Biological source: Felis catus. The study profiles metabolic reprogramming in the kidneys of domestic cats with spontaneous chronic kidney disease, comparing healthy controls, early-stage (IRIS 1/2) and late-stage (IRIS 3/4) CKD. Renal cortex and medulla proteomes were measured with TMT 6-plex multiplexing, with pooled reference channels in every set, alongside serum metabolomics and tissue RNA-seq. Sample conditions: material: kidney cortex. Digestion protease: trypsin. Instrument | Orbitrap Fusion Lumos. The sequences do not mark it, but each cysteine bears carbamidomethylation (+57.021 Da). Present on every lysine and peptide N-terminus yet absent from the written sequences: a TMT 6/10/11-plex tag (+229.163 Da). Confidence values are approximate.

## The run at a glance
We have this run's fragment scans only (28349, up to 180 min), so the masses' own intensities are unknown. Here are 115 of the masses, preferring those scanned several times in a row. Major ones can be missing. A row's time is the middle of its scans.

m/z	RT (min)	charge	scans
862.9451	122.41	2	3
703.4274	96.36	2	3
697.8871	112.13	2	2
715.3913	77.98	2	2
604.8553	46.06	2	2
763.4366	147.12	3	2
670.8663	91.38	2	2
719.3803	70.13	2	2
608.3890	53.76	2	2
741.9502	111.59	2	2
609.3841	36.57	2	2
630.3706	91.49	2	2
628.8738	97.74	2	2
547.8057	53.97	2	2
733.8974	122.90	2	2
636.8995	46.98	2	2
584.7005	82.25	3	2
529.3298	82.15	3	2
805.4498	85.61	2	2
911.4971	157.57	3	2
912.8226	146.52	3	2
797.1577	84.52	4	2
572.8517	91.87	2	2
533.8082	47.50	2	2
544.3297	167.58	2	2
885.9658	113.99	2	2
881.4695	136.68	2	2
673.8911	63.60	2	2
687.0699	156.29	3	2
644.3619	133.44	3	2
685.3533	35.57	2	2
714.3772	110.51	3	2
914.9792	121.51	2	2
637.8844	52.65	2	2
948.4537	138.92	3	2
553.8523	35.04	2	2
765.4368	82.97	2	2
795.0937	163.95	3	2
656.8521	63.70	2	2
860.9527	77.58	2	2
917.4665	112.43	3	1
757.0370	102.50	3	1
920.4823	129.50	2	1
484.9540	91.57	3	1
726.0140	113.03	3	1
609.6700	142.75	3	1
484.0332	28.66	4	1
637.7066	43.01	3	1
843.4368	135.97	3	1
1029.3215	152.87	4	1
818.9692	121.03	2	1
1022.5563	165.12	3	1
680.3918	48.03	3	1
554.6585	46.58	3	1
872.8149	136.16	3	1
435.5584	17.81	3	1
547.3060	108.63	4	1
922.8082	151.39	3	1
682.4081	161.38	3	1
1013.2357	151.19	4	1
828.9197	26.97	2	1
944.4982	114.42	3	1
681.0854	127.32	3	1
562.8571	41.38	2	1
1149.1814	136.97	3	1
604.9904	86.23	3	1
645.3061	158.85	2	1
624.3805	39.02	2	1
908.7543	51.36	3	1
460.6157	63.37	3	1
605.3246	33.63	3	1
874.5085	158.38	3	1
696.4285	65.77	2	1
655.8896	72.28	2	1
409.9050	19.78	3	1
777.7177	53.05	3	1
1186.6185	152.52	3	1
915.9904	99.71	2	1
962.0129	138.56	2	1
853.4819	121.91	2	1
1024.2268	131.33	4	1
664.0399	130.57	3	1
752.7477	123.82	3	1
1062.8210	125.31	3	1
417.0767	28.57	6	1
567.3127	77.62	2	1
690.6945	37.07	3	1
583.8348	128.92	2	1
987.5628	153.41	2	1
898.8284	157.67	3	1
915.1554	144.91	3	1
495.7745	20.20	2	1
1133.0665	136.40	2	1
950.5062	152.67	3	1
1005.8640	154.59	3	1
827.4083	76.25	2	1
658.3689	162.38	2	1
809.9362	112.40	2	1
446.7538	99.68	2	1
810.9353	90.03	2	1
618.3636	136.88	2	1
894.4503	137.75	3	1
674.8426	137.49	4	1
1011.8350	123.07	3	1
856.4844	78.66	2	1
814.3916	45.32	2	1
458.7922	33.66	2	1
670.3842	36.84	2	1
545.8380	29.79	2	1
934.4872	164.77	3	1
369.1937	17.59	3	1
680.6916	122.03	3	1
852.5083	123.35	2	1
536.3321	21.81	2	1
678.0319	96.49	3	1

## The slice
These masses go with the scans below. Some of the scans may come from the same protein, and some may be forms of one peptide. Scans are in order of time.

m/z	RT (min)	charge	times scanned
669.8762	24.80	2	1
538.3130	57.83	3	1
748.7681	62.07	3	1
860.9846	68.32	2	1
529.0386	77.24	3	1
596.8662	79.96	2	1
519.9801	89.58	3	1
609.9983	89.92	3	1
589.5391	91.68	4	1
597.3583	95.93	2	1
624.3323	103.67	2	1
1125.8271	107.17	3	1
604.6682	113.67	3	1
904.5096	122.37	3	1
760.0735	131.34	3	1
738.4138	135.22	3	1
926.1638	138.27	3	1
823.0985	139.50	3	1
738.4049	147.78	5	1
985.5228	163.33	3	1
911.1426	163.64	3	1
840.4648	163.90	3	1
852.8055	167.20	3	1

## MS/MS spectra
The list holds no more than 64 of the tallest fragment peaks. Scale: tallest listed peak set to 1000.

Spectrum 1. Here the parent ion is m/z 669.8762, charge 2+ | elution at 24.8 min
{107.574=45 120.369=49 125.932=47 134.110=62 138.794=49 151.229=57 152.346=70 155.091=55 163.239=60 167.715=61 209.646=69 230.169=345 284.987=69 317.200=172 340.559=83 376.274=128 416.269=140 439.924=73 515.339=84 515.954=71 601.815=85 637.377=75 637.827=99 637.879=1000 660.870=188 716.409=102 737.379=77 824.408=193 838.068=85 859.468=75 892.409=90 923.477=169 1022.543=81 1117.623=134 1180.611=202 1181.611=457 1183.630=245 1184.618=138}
Shortlist:
- SVVSNSCK	secure, 99%
Identified fragments: 376.274 -> y1 +K | 737.379 -> y4 +NSC | 824.408 -> y5 +S | 923.477 -> y6 +V | 1022.543 -> y7 +V | 317.200 -> b1 +S | 416.269 -> b2 +V | 515.339 -> b3 +V | 716.409 -> b5 +SN | 660.870 -> precursor-H2O++ | 230.169 -> cleaved tag

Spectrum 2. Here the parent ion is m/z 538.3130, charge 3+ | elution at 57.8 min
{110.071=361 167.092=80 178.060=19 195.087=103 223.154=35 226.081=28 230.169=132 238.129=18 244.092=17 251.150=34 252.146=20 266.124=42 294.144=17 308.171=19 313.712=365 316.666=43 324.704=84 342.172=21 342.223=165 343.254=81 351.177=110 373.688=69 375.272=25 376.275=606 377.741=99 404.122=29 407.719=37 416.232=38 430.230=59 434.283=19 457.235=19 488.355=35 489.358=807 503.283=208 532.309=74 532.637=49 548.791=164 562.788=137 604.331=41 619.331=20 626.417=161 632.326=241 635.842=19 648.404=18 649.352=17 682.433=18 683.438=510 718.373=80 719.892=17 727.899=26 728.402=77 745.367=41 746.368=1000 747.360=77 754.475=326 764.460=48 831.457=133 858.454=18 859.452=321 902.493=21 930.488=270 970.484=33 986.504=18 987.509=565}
Shortlist:
- LCENIAGHLK	secure, 99%
Identified fragments: 376.275 -> y1 +K | 489.358 -> y2 +L | 626.417 -> y3 +H | 313.712 -> y3++ | 683.438 -> y4 +G | 342.223 -> y4++ | 754.475 -> y5 +A | 377.741 -> y5++ | 434.283 -> y6++ +I | 635.842 -> y9++ +CEN | 343.254 -> b1 +L | 503.283 -> b2 +C | 632.326 -> b3 +E | 746.368 -> b4 +N | 859.452 -> b5 +I | 930.488 -> b6 +A | 987.509 -> b7 +G | 562.788 -> b8++ +H | 619.331 -> b9++ +L | 970.484 -> b7-NH3 | 604.331 -> a3 | 718.373 -> a4 | 831.457 -> a5 | 902.493 -> a6 | 532.309 -> precursor-H2O+++ | 532.637 -> precursor-NH3+++ | 167.092 -> GH-CO internal | 195.087 -> GH internal | 223.154 -> HL-CO internal | 226.081 -> EN-H2O internal | 244.092 -> EN internal | 251.150 -> HL internal | 266.124 -> AGH internal | 308.171 -> GHL internal | 404.122 -> CEN internal | 110.071 -> H immonium | 230.169 -> cleaved tag

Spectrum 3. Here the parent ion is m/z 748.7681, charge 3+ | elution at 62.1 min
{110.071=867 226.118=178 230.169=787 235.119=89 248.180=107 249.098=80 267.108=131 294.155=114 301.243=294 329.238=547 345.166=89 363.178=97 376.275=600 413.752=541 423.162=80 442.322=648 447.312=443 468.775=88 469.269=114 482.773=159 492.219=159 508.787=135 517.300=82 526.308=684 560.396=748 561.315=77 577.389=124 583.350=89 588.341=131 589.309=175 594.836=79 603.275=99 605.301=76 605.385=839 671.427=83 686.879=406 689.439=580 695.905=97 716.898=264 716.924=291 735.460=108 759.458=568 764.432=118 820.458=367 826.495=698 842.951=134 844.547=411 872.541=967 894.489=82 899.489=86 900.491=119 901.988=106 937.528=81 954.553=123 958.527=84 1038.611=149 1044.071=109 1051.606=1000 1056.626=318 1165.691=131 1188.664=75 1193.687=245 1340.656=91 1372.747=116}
Shortlist:
- VIYPGLPSHPQHELAK	secure, 99%
Identified fragments: 376.275 -> y1 +K | 447.312 -> y2 +A | 560.396 -> y3 +L | 689.439 -> y4 +E | 826.495 -> y5 +H | 413.752 -> y5++ | 954.553 -> y6 +Q | 1051.606 -> y7 +P | 526.308 -> y7++ | 1188.664 -> y8 +H | 594.836 -> y8++ | 1372.747 -> y10 +PS | 686.879 -> y10++ | 820.458 -> y13++ +PGL | 901.988 -> y14++ +Y | 958.527 -> y15++ +I | 329.238 -> b1 +V | 442.322 -> b2 +I | 605.385 -> b3 +Y | 759.458 -> b5 +PG | 872.541 -> b6 +L | 1056.626 -> b8 +PS | 1193.687 -> b9 +H | 842.951 -> b13++ | 899.489 -> b14++ +L | 671.427 -> y4-H2O | 937.528 -> y6-NH3 | 468.775 -> y6-H2O++ | 469.269 -> y6-NH3++ | 517.300 -> y7-H2O++ | 1038.611 -> b8-H2O | 588.341 -> b9-H2O++ | 301.243 -> a1 | 577.389 -> a3 | 844.547 -> a6 | 1165.691 -> a9 | 226.118 -> PQ internal | 235.119 -> HP internal | 249.098 -> HE-H2O internal | 267.108 -> HE internal | 363.178 -> HPQ internal | 492.219 -> PQHE internal | 589.309 -> PGLPSH internal | 605.301 -> PQHEL internal | 110.071 -> H immonium | 230.169 -> cleaved tag

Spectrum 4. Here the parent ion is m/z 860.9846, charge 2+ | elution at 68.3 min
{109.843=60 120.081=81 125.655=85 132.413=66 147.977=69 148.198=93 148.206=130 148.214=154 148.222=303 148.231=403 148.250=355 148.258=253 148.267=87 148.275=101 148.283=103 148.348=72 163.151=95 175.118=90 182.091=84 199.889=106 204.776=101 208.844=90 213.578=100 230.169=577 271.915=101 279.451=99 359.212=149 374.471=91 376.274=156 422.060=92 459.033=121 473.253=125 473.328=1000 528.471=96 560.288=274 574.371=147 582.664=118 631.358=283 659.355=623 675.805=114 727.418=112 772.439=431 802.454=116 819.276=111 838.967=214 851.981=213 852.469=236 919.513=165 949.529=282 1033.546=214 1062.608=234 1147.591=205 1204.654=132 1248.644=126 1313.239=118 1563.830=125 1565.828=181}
Shortlist:
- ENSVIFNNTPK	secure, 99%
Identified fragments: 376.274 -> y1 +K | 473.328 -> y2 +P | 574.371 -> y3 +T | 802.454 -> y5 +NN | 949.529 -> y6 +F | 1062.608 -> y7 +I | 359.212 -> b1 +E | 473.253 -> b2 +N | 560.288 -> b3 +S | 659.355 -> b4 +V | 772.439 -> b5 +I | 919.513 -> b6 +F | 1033.546 -> b7 +N | 1147.591 -> b8 +N | 1248.644 -> b9 +T | 631.358 -> a4 | 851.981 -> precursor-H2O++ | 852.469 -> precursor-NH3++ | 120.081 -> F immonium | 230.169 -> cleaved tag

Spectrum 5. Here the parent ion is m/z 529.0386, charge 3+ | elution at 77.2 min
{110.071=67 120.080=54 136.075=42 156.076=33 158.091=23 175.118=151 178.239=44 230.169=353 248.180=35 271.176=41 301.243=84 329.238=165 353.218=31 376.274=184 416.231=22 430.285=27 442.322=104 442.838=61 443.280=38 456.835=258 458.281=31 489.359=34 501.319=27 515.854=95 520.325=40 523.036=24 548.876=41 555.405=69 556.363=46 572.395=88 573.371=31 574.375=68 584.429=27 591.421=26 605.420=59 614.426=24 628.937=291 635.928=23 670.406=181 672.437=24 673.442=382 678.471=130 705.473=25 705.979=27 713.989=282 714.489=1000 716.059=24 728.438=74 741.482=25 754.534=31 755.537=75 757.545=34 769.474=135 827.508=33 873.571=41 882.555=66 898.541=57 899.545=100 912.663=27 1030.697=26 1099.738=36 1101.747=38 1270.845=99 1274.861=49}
Shortlist:
- VLIKPSIK	secure, 99%
Identified fragments: 376.274 -> y1 +K | 489.359 -> y2 +I | 673.442 -> y4 +PS | 1030.697 -> y5 +K | 515.854 -> y5++ | 572.395 -> y6++ +I | 628.937 -> y7++ +L | 329.238 -> b1 +V | 442.322 -> b2 +L | 555.405 -> b3 +I | 912.663 -> b4 +K | 456.835 -> b4++ | 548.876 -> b6++ +PS | 605.420 -> b7++ +I | 301.243 -> a1 | 523.036 -> precursor-H2O+++ | 584.429 -> LIK internal | 230.169 -> cleaved tag

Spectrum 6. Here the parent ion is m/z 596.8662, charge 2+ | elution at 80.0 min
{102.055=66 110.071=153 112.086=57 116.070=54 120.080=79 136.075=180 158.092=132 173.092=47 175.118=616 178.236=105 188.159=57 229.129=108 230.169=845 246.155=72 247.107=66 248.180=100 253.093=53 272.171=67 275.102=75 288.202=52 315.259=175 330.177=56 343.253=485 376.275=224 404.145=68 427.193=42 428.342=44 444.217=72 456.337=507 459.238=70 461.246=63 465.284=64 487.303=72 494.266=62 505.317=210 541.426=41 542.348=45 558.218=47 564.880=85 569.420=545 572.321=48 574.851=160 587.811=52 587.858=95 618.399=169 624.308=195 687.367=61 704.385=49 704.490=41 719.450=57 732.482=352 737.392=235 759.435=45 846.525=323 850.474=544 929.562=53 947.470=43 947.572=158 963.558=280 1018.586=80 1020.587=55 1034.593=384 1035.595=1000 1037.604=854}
Shortlist:
- LLIYNTAR	secure, 99%
Identified fragments: 175.118 -> y1 +R | 246.155 -> y2 +A | 461.246 -> y4 +NT | 624.308 -> y5 +Y | 737.392 -> y6 +I | 850.474 -> y7 +L | 343.253 -> b1 +L | 456.337 -> b2 +L | 569.420 -> b3 +I | 732.482 -> b4 +Y | 846.525 -> b5 +N | 947.572 -> b6 +T | 158.092 -> y1-NH3 | 229.129 -> y2-NH3 | 330.177 -> y3-NH3 | 444.217 -> y4-NH3 | 929.562 -> b6-H2O | 315.259 -> a1 | 428.342 -> a2 | 541.426 -> a3 | 704.490 -> a4 | 587.858 -> precursor-H2O++ | 173.092 -> TA internal | 112.086 -> R-NH3 immonium | 136.075 -> Y immonium | 230.169 -> cleaved tag

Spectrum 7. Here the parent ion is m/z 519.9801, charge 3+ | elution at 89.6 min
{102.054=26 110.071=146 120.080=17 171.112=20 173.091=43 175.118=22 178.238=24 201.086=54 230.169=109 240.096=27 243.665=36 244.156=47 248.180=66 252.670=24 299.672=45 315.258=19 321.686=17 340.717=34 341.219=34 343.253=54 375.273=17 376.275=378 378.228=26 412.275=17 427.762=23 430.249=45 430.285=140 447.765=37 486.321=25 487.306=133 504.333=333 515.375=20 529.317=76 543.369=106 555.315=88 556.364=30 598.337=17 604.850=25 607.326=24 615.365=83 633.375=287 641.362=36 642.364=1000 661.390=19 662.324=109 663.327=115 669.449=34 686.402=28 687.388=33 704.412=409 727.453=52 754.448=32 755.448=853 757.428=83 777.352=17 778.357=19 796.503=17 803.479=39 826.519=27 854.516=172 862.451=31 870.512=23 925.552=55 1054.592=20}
Shortlist:
- LSPDIVAEQK	secure, 99%
Identified fragments: 376.275 -> y1 +K | 504.333 -> y2 +Q | 252.670 -> y2++ | 633.375 -> y3 +E | 704.412 -> y4 +A | 803.479 -> y5 +V | 343.253 -> b1 +L | 430.285 -> b2 +S | 642.364 -> b4 +PD | 755.448 -> b5 +I | 854.516 -> b6 +V | 925.552 -> b7 +A | 1054.592 -> b8 +E | 486.321 -> y2-H2O | 487.306 -> y2-NH3 | 244.156 -> y2-NH3++ | 615.365 -> y3-H2O | 686.402 -> y4-H2O | 687.388 -> y4-NH3 | 412.275 -> b2-H2O | 315.258 -> a1 | 727.453 -> a5 | 826.519 -> a6 | 171.112 -> VA internal | 173.091 -> AE-CO internal | 201.086 -> AE internal | 102.054 -> E immonium | 230.169 -> cleaved tag

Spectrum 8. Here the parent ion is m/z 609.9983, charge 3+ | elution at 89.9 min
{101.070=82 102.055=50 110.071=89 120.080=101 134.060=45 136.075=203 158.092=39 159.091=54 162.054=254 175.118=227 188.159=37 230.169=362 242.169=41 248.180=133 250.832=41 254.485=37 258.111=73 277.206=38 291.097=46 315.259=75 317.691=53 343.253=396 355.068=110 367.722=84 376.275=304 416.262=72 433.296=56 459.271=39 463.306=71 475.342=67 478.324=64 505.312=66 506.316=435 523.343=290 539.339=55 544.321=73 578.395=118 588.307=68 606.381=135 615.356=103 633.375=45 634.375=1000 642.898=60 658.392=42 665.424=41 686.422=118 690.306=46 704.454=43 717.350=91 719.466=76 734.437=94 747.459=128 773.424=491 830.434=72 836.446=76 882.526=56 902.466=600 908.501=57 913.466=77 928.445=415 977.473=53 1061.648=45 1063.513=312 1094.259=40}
Shortlist:
- LPPQSVM[Oxidation]IEEVNAR	probable, 90%
Identified fragments: 175.118 -> y1 +R | 459.271 -> y4 +VNA | 588.307 -> y5 +E | 717.350 -> y6 +E | 830.434 -> y7 +I | 977.473 -> y8 +M[Oxidation] | 343.253 -> b1 +L | 665.424 -> b4 +PPQ | 158.092 -> y1-NH3 | 913.466 -> y8-CH4SO | 734.437 -> b5-H2O | 315.259 -> a1 | 101.070 -> Q immonium | 102.055 -> E immonium | 230.169 -> cleaved tag

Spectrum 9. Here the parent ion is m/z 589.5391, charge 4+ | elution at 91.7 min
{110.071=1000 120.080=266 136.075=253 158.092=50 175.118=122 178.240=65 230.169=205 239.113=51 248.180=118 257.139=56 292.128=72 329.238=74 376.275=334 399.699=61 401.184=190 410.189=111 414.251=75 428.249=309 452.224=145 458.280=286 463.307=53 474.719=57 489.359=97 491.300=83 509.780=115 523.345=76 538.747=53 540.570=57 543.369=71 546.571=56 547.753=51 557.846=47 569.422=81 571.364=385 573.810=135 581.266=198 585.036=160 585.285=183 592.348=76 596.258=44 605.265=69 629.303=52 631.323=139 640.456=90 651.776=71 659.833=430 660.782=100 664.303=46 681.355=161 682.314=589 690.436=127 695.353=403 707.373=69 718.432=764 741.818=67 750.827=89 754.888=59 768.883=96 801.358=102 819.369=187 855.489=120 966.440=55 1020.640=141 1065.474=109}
Shortlist:
- VELFHYQDGAFHTEYNR	secure, 99%
Identified fragments: 175.118 -> y1 +R | 452.224 -> y3 +YN | 581.266 -> y4 +E | 682.314 -> y5 +T | 819.369 -> y6 +H | 410.189 -> y6++ | 966.440 -> y7 +F | 547.753 -> y9++ +GA | 605.265 -> y10++ +D | 750.827 -> y12++ +YQ | 546.571 -> y13+++ +H | 329.238 -> b1 +V | 458.280 -> b2 +E | 571.364 -> b3 +L | 718.432 -> b4 +F | 855.489 -> b5 +H | 428.249 -> b5++ | 509.780 -> b6++ +Y | 573.810 -> b7++ +Q | 631.323 -> b8++ +D | 659.833 -> b9++ +G | 695.353 -> b10++ +A | 768.883 -> b11++ +F | 158.092 -> y1-NH3 | 664.303 -> y5-H2O | 801.358 -> y6-H2O | 401.184 -> y6-H2O++ | 474.719 -> y7-H2O++ | 538.747 -> y9-H2O++ | 596.258 -> y10-H2O++ | 660.782 -> y11-NH3++ | 741.818 -> y12-H2O++ | 543.369 -> a3 | 690.436 -> a4 | 585.036 -> precursor-H2O++++ | 585.285 -> precursor-NH3++++ | 239.113 -> HT internal | 292.128 -> YQ internal | 110.071 -> H immonium | 120.080 -> F immonium | 136.075 -> Y immonium | 230.169 -> cleaved tag

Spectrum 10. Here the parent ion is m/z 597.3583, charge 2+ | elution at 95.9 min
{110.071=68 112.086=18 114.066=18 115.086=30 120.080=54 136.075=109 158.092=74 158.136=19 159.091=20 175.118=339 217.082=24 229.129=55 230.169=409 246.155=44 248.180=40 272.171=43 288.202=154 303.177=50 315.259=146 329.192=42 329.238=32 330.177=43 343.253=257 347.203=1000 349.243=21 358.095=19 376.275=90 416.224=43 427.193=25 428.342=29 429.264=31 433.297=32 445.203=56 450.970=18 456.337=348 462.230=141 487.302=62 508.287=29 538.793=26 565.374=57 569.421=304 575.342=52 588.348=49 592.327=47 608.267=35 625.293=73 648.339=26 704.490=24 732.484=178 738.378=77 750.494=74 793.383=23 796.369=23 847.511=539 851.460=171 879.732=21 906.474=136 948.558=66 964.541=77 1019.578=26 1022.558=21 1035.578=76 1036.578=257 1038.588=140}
Compared with scan 6, the neutral mass is about 0.98 Da heavier. The peaks in common include scan 6's b1, b2, b3, b4, y1 and y2. Shifted by that mass: that scan's b5 to 847.511, b6 to 948.558, y4 to 462.230, y5 to 625.293, y6 to 738.378.
Shortlist:
- LLIYN[Deamidated]TAR	secure, 99%
Identified fragments: 175.118 -> y1 +R | 246.155 -> y2 +A | 347.203 -> y3 +T | 462.230 -> y4 +N[Deamidated] | 625.293 -> y5 +Y | 738.378 -> y6 +I | 851.460 -> y7 +L | 343.253 -> b1 +L | 456.337 -> b2 +L | 569.421 -> b3 +I | 732.484 -> b4 +Y | 847.511 -> b5 +N[Deamidated] | 948.558 -> b6 +T | 158.092 -> y1-NH3 | 229.129 -> y2-NH3 | 329.192 -> y3-H2O | 330.177 -> y3-NH3 | 445.203 -> y4-NH3 | 608.267 -> y5-NH3 | 315.259 -> a1 | 428.342 -> a2 | 704.490 -> a4 | 588.348 -> precursor-H2O++ | 217.082 -> N[Deamidated]T internal | 112.086 -> R-NH3 immonium | 136.075 -> Y immonium | 230.169 -> cleaved tag

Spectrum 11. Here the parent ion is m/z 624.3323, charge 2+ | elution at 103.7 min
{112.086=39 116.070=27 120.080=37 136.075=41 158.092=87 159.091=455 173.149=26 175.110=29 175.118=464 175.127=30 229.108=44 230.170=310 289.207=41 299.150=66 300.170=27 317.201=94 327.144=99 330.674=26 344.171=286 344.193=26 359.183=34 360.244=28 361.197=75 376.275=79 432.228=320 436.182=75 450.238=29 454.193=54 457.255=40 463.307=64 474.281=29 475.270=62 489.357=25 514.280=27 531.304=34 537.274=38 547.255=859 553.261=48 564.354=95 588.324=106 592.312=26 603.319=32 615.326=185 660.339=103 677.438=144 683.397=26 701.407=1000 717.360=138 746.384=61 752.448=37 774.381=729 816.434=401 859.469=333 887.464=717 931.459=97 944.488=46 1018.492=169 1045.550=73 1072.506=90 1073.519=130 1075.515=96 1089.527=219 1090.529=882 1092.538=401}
Shortlist:
- SDDLGGLWR	secure, 99%
Identified fragments: 175.118 -> y1 +R | 361.197 -> y2 +W | 474.281 -> y3 +L | 531.304 -> y4 +G | 588.324 -> y5 +G | 701.407 -> y6 +L | 816.434 -> y7 +D | 931.459 -> y8 +D | 317.201 -> b1 +S | 432.228 -> b2 +D | 547.255 -> b3 +D | 660.339 -> b4 +L | 717.360 -> b5 +G | 774.381 -> b6 +G | 887.464 -> b7 +L | 158.092 -> y1-NH3 | 344.171 -> y2-NH3 | 457.255 -> y3-NH3 | 514.280 -> y4-NH3 | 289.207 -> a1 | 746.384 -> a6 | 859.469 -> a7 | 615.326 -> precursor-H2O++ | 300.170 -> LW internal | 112.086 -> R-NH3 immonium | 159.091 -> W immonium | 230.170 -> cleaved tag

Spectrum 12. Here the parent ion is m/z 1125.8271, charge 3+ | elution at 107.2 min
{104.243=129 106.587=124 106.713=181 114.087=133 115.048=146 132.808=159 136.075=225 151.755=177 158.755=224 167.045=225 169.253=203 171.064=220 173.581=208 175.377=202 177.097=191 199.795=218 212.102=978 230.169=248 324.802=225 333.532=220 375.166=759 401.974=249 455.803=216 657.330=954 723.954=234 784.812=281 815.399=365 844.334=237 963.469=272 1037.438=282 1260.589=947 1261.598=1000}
Shortlist:
- DGPMCM[Oxidation]VDNQGGAPNYYPNSFSAPQEQR	outside chance, 35%
- DGPM[Oxidation]CMVDNQGGAPNYYPNSFSAPQEQR	outside chance, 25%
Positional isomers that this scan does not fully resolve.
Identified fragments, assuming the first: 657.330 -> y5 | 815.399 -> y7 +SA | 1260.589 -> y11 | 375.166 -> PNY internal | 136.075 -> Y immonium | 230.169 -> cleaved tag | 1261.598 -> y11 iso1

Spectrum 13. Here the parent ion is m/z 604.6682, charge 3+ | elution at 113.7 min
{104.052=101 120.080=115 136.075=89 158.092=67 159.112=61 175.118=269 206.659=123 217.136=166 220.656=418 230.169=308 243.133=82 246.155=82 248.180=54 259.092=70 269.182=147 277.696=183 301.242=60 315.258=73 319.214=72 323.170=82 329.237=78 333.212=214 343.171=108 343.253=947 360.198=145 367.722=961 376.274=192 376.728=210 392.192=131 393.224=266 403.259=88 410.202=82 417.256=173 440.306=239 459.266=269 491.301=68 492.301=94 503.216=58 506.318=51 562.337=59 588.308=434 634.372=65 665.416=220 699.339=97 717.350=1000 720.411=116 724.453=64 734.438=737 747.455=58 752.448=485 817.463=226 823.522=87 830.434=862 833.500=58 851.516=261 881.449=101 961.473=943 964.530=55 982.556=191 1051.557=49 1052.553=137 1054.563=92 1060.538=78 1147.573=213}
Relative to scan 8, this peptide measures about 15.99 Da lighter. Shared peaks include scan 8's b1, b4, y1, y4, y5, y6 and y7. Shifted by that mass: scan 8's y8 to 961.473.
Shortlist:
- LPPQSVMIEEVNAR	secure, 99%
Identified fragments: 175.118 -> y1 +R | 246.155 -> y2 +A | 360.198 -> y3 +N | 459.266 -> y4 +V | 588.308 -> y5 +E | 717.350 -> y6 +E | 830.434 -> y7 +I | 961.473 -> y8 +M | 1060.538 -> y9 +V | 1147.573 -> y10 +S | 343.253 -> b1 +L | 440.306 -> b2 +P | 665.416 -> b4 +PQ | 752.448 -> b5 +S | 851.516 -> b6 +V | 982.556 -> b7 +M | 158.092 -> y1-NH3 | 343.171 -> y3-NH3 | 699.339 -> y6-H2O | 734.438 -> b5-H2O | 833.500 -> b6-H2O | 315.258 -> a1 | 724.453 -> a5 | 823.522 -> a6 | 243.133 -> IE internal | 259.092 -> EE internal | 323.170 -> PPQ internal | 410.202 -> PPQS internal | 503.216 -> MIEE internal | 104.052 -> M immonium | 230.169 -> cleaved tag

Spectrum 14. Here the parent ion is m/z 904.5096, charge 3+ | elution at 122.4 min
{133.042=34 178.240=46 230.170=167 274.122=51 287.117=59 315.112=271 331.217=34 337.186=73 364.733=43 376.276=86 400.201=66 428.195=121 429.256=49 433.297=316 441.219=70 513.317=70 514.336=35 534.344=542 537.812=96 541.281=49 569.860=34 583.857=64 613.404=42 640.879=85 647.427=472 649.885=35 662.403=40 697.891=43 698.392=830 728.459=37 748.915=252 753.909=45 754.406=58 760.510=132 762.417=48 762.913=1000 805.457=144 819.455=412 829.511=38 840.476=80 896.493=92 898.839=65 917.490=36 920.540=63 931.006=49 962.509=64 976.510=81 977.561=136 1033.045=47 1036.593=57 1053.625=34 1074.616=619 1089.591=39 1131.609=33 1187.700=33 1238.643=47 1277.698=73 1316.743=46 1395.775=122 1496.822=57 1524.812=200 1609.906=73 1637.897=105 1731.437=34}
Shortlist:
- TQLREPVLNDELPGCIITGK	secure, 99%
Identified fragments: 376.276 -> y1 +K | 433.297 -> y2 +G | 534.344 -> y3 +T | 647.427 -> y4 +I | 760.510 -> y5 +I | 920.540 -> y6 +C | 977.561 -> y7 +G | 1074.616 -> y8 +P | 537.812 -> y8++ | 1187.700 -> y9 +L | 1316.743 -> y10 +E | 331.217 -> b1 +T | 728.459 -> b4 +QLR | 364.733 -> b4++ | 429.256 -> b5++ +E | 1053.625 -> b7 +PV | 583.857 -> b8++ +L | 640.879 -> b9++ +N | 1395.775 -> b10 +D | 698.392 -> b10++ | 1524.812 -> b11 +E | 762.913 -> b11++ | 1637.897 -> b12 +L | 819.455 -> b12++ | 896.493 -> b14++ +PG | 976.510 -> b15++ +C | 1033.045 -> b16++ +I | 1089.591 -> b17++ +I | 840.476 -> b5-NH3 | 1036.593 -> b7-NH3 | 753.909 -> b11-H2O++ | 754.406 -> b11-NH3++ | 1131.609 -> b18-NH3++ | 1496.822 -> a11 | 1609.906 -> a12 | 898.839 -> precursor-NH3+++ | 274.122 -> CI internal | 315.112 -> PGC internal | 428.195 -> LPGC internal | 541.281 -> PGCII internal | 133.042 -> C(cam) immonium | 230.170 -> cleaved tag

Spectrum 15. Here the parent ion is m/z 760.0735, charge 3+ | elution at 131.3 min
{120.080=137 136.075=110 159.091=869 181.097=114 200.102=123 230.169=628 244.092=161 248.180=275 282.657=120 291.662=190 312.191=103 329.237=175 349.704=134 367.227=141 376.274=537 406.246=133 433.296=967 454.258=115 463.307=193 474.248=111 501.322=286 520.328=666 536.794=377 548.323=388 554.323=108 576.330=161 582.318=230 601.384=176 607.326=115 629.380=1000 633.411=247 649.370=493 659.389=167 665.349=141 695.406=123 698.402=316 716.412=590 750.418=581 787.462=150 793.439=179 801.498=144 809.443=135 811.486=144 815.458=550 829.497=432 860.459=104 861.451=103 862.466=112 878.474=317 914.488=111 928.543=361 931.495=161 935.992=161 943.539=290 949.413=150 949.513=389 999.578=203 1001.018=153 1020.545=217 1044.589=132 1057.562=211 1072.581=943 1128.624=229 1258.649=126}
Shortlist:
- SALQSINEWAAQTTDGK	secure, 99%
Identified fragments: 376.274 -> y1 +K | 433.296 -> y2 +G | 548.323 -> y3 +D | 649.370 -> y4 +T | 750.418 -> y5 +T | 878.474 -> y6 +Q | 949.513 -> y7 +A | 1020.545 -> y8 +A | 501.322 -> b3 +SAL | 629.380 -> b4 +Q | 716.412 -> b5 +S | 829.497 -> b6 +I | 943.539 -> b7 +N | 1072.581 -> b8 +E | 1258.649 -> b9 +W | 860.459 -> y6-H2O | 861.451 -> y6-NH3 | 931.495 -> y7-H2O | 698.402 -> b5-H2O | 811.486 -> b6-H2O | 601.384 -> a4 | 801.498 -> a6 | 1044.589 -> a8 | 200.102 -> AQ internal | 244.092 -> NE internal | 159.091 -> W immonium | 230.169 -> cleaved tag

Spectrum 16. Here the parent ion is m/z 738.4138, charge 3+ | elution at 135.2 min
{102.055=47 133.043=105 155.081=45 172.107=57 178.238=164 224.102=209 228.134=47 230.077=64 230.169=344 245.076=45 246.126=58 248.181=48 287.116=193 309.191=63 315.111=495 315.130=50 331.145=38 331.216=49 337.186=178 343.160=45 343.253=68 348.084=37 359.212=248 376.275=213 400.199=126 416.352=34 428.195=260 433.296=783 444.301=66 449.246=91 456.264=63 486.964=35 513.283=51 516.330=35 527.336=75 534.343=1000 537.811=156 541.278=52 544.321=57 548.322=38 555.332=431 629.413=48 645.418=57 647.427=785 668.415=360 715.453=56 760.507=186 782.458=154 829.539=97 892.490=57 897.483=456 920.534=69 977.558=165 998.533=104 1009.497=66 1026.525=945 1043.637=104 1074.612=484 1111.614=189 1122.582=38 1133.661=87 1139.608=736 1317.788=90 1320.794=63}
Relative to scan 14, this peptide measures about 498.29 Da lighter. Recurring here: that scan's y2, y3, y4, y5, y6, y7, y8 and y8++. Moved by the same mass: scan 14's b7 to 555.332 (b3 here), b10 to 897.483 (b6 here), b11 to 1026.525 (b7 here), b12 to 1139.608 (b8 here).
Shortlist:
- EPVLNDELPGCIITGK	secure, 99%
Identified fragments: 376.275 -> y1 +K | 433.296 -> y2 +G | 534.343 -> y3 +T | 647.427 -> y4 +I | 760.507 -> y5 +I | 920.534 -> y6 +C | 977.558 -> y7 +G | 1074.612 -> y8 +P | 537.811 -> y8++ | 359.212 -> b1 +E | 456.264 -> b2 +P | 555.332 -> b3 +V | 668.415 -> b4 +L | 782.458 -> b5 +N | 897.483 -> b6 +D | 1026.525 -> b7 +E | 1139.608 -> b8 +L | 516.330 -> y3-H2O | 629.413 -> y4-H2O | 1009.497 -> b7-NH3 | 1122.582 -> b8-NH3 | 331.216 -> a1 | 527.336 -> a3 | 998.533 -> a7 | 1111.614 -> a8 | 155.081 -> PG internal | 228.134 -> LN internal | 230.077 -> ND internal | 245.076 -> DE internal | 315.111 -> PGC internal | 331.145 -> GCI internal | 343.160 -> LND internal | 428.195 -> LPGC internal | 541.278 -> PGCII internal | 102.055 -> E immonium | 133.043 -> C(cam) immonium | 230.169 -> cleaved tag

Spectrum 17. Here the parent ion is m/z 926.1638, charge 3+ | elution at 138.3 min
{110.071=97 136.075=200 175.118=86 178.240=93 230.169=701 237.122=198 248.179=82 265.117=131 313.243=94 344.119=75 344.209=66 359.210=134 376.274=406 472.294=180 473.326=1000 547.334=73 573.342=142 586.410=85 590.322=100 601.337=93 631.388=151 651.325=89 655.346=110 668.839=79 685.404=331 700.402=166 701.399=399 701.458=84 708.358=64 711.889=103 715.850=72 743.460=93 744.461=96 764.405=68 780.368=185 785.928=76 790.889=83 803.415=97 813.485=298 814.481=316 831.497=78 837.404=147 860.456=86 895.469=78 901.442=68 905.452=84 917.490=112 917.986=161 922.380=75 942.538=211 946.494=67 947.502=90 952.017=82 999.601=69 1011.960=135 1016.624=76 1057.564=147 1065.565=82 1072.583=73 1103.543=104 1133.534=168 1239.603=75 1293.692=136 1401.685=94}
Shortlist:
- EITQIQDNNDITYADLNLPK	secure, 99%
Identified fragments: 376.274 -> y1 +K | 473.326 -> y2 +P | 586.410 -> y3 +L | 999.601 -> y7 | 860.456 -> y13++ | 359.210 -> b1 +E | 472.294 -> b2 +I | 573.342 -> b3 +T | 701.399 -> b4 +Q | 814.481 -> b5 +I | 942.538 -> b6 +Q | 1057.564 -> b7 +D | 344.119 -> DNN internal | 136.075 -> Y immonium | 230.169 -> cleaved tag

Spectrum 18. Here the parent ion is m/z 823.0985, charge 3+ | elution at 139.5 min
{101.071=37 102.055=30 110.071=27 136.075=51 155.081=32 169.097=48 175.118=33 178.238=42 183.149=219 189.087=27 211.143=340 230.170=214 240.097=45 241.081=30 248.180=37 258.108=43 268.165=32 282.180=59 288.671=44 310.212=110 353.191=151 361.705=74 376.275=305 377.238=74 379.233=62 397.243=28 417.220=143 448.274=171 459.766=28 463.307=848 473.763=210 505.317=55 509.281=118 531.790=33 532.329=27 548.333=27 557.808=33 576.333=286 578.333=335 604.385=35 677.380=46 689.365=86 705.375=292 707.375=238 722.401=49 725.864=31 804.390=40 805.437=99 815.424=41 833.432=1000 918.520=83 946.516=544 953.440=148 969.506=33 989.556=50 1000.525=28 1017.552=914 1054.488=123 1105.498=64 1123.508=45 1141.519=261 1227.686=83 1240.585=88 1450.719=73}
Shortlist:
- FAQEQIAPLVSTMDEN[Deamidated]SK	secure, 99%
Identified fragments: 376.275 -> y1 +K | 463.307 -> y2 +S | 578.333 -> y3 +N[Deamidated] | 707.375 -> y4 +E | 953.440 -> y6 +MD | 1054.488 -> y7 +T | 1141.519 -> y8 +S | 1240.585 -> y9 +V | 1450.719 -> y11 +PL | 725.864 -> y11++ | 377.238 -> b1 +F | 448.274 -> b2 +A | 576.333 -> b3 +Q | 705.375 -> b4 +E | 833.432 -> b5 +Q | 946.516 -> b6 +I | 1017.552 -> b7 +A | 1227.686 -> b9 +PL | 689.365 -> y4-H2O | 804.390 -> y5-H2O | 1123.508 -> y8-H2O | 815.424 -> b5-H2O | 1000.525 -> b7-NH3 | 548.333 -> a3 | 677.380 -> a4 | 805.437 -> a5 | 918.520 -> a6 | 989.556 -> a7 | 169.097 -> AP internal | 183.149 -> PL-CO internal | 189.087 -> ST internal | 211.143 -> PL internal | 240.097 -> QE-H2O internal | 258.108 -> QE internal | 282.180 -> IAP internal | 310.212 -> PLV internal | 397.243 -> PLVS internal | 101.071 -> Q immonium | 102.055 -> E immonium | 230.170 -> cleaved tag

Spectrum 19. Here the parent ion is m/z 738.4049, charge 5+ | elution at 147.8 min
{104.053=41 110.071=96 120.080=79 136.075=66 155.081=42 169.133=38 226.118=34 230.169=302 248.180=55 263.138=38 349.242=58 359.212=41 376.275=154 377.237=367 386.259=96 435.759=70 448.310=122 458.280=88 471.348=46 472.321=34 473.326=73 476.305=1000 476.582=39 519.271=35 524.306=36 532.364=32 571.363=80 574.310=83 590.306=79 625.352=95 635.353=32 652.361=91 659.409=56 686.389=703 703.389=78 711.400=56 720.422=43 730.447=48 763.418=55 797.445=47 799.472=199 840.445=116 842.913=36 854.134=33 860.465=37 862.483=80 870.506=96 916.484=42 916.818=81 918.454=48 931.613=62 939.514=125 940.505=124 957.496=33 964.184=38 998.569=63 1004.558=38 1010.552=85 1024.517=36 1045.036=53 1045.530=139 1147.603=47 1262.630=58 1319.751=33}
Shortlist:
- EVLDIAAGMIKPGVTTEEIDHAVHLACIAR	secure, 99%
Identified fragments: 519.271 -> y4 | 590.306 -> y5 +A | 703.389 -> y6 +L | 840.445 -> y7 +H | 939.514 -> y8 +V | 1010.552 -> y9 +A | 1147.603 -> y10 +H | 574.310 -> y10++ | 1262.630 -> y11 +D | 918.454 -> y16++ | 916.484 -> y23+++ | 359.212 -> b1 +E | 458.280 -> b2 +V | 571.363 -> b3 +L | 686.389 -> b4 +D | 799.472 -> b5 +I | 870.506 -> b6 +A | 998.569 -> b8 +AG | 659.409 -> GMIK internal | 104.053 -> M immonium | 110.071 -> H immonium | 230.169 -> cleaved tag | 916.818 -> y23+++ iso1

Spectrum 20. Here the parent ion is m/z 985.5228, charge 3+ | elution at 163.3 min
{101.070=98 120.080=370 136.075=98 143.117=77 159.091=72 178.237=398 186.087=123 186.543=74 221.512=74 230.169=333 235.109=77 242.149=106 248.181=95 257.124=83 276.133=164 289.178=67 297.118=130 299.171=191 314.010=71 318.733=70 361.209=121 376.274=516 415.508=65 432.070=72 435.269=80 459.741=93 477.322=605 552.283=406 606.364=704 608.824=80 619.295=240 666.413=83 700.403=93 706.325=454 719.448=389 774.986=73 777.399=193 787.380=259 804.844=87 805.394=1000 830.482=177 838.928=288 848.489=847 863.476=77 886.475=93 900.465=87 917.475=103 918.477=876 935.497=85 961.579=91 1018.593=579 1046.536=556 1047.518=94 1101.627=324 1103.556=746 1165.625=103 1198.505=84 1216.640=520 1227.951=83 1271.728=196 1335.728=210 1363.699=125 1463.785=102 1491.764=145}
Shortlist:
- MEESVIQGLFQQGLM[Oxidation]GIEIETK	secure, 99%
Identified fragments: 376.274 -> y1 +K | 477.322 -> y2 +T | 606.364 -> y3 +E | 719.448 -> y4 +I | 848.489 -> y5 +E | 961.579 -> y6 +I | 1018.593 -> y7 +G | 1165.625 -> y8 +M[Oxidation] | 1335.728 -> y10 +GL | 1463.785 -> y11 +Q | 361.209 -> b1 +M | 619.295 -> b3 +EE | 706.325 -> b4 +S | 805.394 -> b5 +V | 918.477 -> b6 +I | 1046.536 -> b7 +Q | 1103.556 -> b8 +G | 1216.640 -> b9 +L | 1363.699 -> b10 +F | 1491.764 -> b11 +Q | 830.482 -> y5-H2O | 1101.627 -> y8-CH4SO | 1271.728 -> y10-CH4SO | 787.380 -> b5-H2O | 900.465 -> b6-H2O | 777.399 -> a5 | 186.087 -> QG internal | 242.149 -> IQ internal | 257.124 -> QQ internal | 276.133 -> FQ internal | 299.171 -> IQG internal | 101.070 -> Q immonium | 120.080 -> F immonium | 230.169 -> cleaved tag

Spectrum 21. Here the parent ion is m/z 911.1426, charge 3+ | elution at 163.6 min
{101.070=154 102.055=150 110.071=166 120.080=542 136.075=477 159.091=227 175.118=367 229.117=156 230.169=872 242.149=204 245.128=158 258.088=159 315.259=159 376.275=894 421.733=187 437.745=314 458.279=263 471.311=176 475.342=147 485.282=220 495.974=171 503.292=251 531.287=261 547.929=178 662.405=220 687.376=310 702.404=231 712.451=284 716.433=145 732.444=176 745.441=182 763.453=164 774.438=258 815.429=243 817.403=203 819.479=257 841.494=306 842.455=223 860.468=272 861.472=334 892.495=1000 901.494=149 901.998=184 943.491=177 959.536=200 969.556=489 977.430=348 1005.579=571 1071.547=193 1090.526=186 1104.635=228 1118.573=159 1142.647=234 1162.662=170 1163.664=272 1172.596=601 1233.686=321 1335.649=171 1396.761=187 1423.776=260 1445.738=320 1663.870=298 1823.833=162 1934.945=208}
Shortlist:
- FATLTELVEYYTQQQGVLQDR	secure, 99%
Identified fragments: 175.118 -> y1 +R | 531.287 -> y4 +LQD | 687.376 -> y6 +GV | 815.429 -> y7 +Q | 943.491 -> y8 +Q | 1071.547 -> y9 +Q | 1172.596 -> y10 +T | 1335.649 -> y11 +Y | 662.405 -> b4 | 763.453 -> b5 +T | 892.495 -> b6 +E | 1005.579 -> b7 +L | 1104.635 -> b8 +V | 1233.686 -> b9 +E | 1396.761 -> b10 +Y | 745.441 -> b5-H2O | 101.070 -> Q immonium | 102.055 -> E immonium | 120.080 -> F immonium | 136.075 -> Y immonium | 230.169 -> cleaved tag
Likely interfering peptide: VEPFASVLSFPYPFVSEINK (3+), giving 376.275 -> y1 | 458.279 -> b2 | 702.404 -> b4 | 732.444 -> y4 | 819.479 -> y5 | 860.468 -> b6 | 959.536 -> b7 | 1162.662 -> y8

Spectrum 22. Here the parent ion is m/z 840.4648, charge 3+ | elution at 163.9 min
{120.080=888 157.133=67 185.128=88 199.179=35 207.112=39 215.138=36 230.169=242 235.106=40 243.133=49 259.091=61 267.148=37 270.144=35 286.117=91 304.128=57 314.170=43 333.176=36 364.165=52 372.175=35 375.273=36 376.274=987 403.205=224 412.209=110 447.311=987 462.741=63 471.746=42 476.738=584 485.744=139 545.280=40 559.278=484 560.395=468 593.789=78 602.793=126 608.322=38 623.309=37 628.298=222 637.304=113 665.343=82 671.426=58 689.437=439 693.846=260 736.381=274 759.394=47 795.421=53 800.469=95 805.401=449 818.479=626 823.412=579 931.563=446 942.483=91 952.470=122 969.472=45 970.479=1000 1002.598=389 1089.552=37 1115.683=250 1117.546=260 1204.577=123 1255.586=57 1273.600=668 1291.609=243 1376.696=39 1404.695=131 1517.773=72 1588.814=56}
Shortlist:
- YGGTGASFFSSILAIEELAK	secure, 99%
Identified fragments: 376.274 -> y1 +K | 447.311 -> y2 +A | 560.395 -> y3 +L | 689.437 -> y4 +E | 818.479 -> y5 +E | 931.563 -> y6 +I | 1002.598 -> y7 +A | 1115.683 -> y8 +L | 608.322 -> b4 | 665.343 -> b5 +G | 736.381 -> b6 +A | 823.412 -> b7 +S | 970.479 -> b8 +F | 1117.546 -> b9 +F | 1204.577 -> b10 +S | 1291.609 -> b11 +S | 1404.695 -> b12 +I | 1517.773 -> b13 +L | 1588.814 -> b14 +A | 671.426 -> y4-H2O | 800.469 -> y5-H2O | 805.401 -> b7-H2O | 952.470 -> b8-H2O | 1273.600 -> b11-H2O | 795.421 -> a7 | 942.483 -> a8 | 1089.552 -> a9 | 1376.696 -> a12 | 157.133 -> LA-CO internal | 185.128 -> LA internal | 207.112 -> SF-CO internal | 215.138 -> IE-CO internal | 235.106 -> SF internal | 243.133 -> IE internal | 259.091 -> EE internal | 314.170 -> AIE internal | 372.175 -> IEE internal | 120.080 -> F immonium | 230.169 -> cleaved tag

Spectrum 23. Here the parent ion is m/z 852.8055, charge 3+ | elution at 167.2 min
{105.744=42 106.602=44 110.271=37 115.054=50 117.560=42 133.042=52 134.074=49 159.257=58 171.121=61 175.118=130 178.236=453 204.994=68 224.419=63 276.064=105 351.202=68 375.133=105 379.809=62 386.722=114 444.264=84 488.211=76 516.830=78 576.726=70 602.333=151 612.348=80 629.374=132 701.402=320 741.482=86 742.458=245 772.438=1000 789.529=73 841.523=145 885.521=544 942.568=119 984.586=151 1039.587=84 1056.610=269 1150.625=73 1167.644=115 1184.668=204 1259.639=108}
Shortlist:
- VDASVALVCDLQNTVINNLIR	secure, 99%
Identified fragments: 175.118 -> y1 +R | 629.374 -> y5 | 742.458 -> y6 +I | 841.523 -> y7 +V | 942.568 -> y8 +T | 1056.610 -> y9 +N | 1184.668 -> y10 +Q | 444.264 -> b2 +VD | 602.333 -> b4 +AS | 701.402 -> b5 +V | 772.438 -> b6 +A | 885.521 -> b7 +L | 984.586 -> b8 +V | 1259.639 -> b10 +CD | 612.348 -> y5-NH3 | 1039.587 -> y9-NH3 | 1167.644 -> y10-NH3 | 276.064 -> CD internal | 375.133 -> VCD internal | 133.042 -> C(cam) immonium

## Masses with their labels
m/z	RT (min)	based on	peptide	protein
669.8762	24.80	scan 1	SVVSNSCK	FMO1
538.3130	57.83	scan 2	LCENIAGHLK	CAT
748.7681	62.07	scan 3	VIYPGLPSHPQHELAK	CTH
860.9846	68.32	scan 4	ENSVIFNNTPK	FMO1
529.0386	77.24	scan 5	VLIKPSIK	FMO1
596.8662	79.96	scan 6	LLIYNTAR	ACADSB
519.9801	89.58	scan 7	LSPDIVAEQK	NQO1
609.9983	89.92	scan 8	LPPQSVM[Oxidation]IEEVNAR	FMO1
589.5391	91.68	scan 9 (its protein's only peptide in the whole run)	VELFHYQDGAFHTEYNR	PDIA5 (rests on one peptide)
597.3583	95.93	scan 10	LLIYN[Deamidated]TAR	ACADSB
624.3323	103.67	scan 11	SDDLGGLWR	FMO1
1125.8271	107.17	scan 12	DGPMCM[Oxidation]VDNQGGAPNYYPNSFSAPQEQR (only a guess)	CAT, if the peptide is right
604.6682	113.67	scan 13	LPPQSVMIEEVNAR	FMO1
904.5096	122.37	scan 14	TQLREPVLNDELPGCIITGK	FMO1
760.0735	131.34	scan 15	SALQSINEWAAQTTDGK	SERPINH1
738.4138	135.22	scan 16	EPVLNDELPGCIITGK	FMO1
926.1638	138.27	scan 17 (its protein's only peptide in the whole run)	EITQIQDNNDITYADLNLPK	SIRPA (rests on one peptide)
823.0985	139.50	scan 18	FAQEQIAPLVSTMDEN[Deamidated]SK	ACADSB
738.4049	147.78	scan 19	EVLDIAAGMIKPGVTTEEIDHAVHLACIAR	METAP1
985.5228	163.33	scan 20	MEESVIQGLFQQGLM[Oxidation]GIEIETK	ACADSB
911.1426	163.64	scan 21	FATLTELVEYYTQQQGVLQDR	PTPN6
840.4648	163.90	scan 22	YGGTGASFFSSILAIEELAK	ACADSB
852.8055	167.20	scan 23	VDASVALVCDLQNTVINNLIR	ACADSB

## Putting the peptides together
- Scans 1, 4, 5, 8, 11, 13, 14 and 16: 7 peptides of Dimethylaniline monooxygenase [N-oxide-forming] (FMO1, A0ABI7WAA9). These scans cover residues 34-42, 57-64, 277-304, 308-318 and 399-412 of its 532 residues.
- Scans 6, 10, 18, 20, 22 and 23: 5 peptides of Short/branched chain specific acyl-CoA dehydrogenase, mitochondrial (ACADSB, A0ABI7X857). These scans cover residues 107-187 and 384-391 of its 468 residues.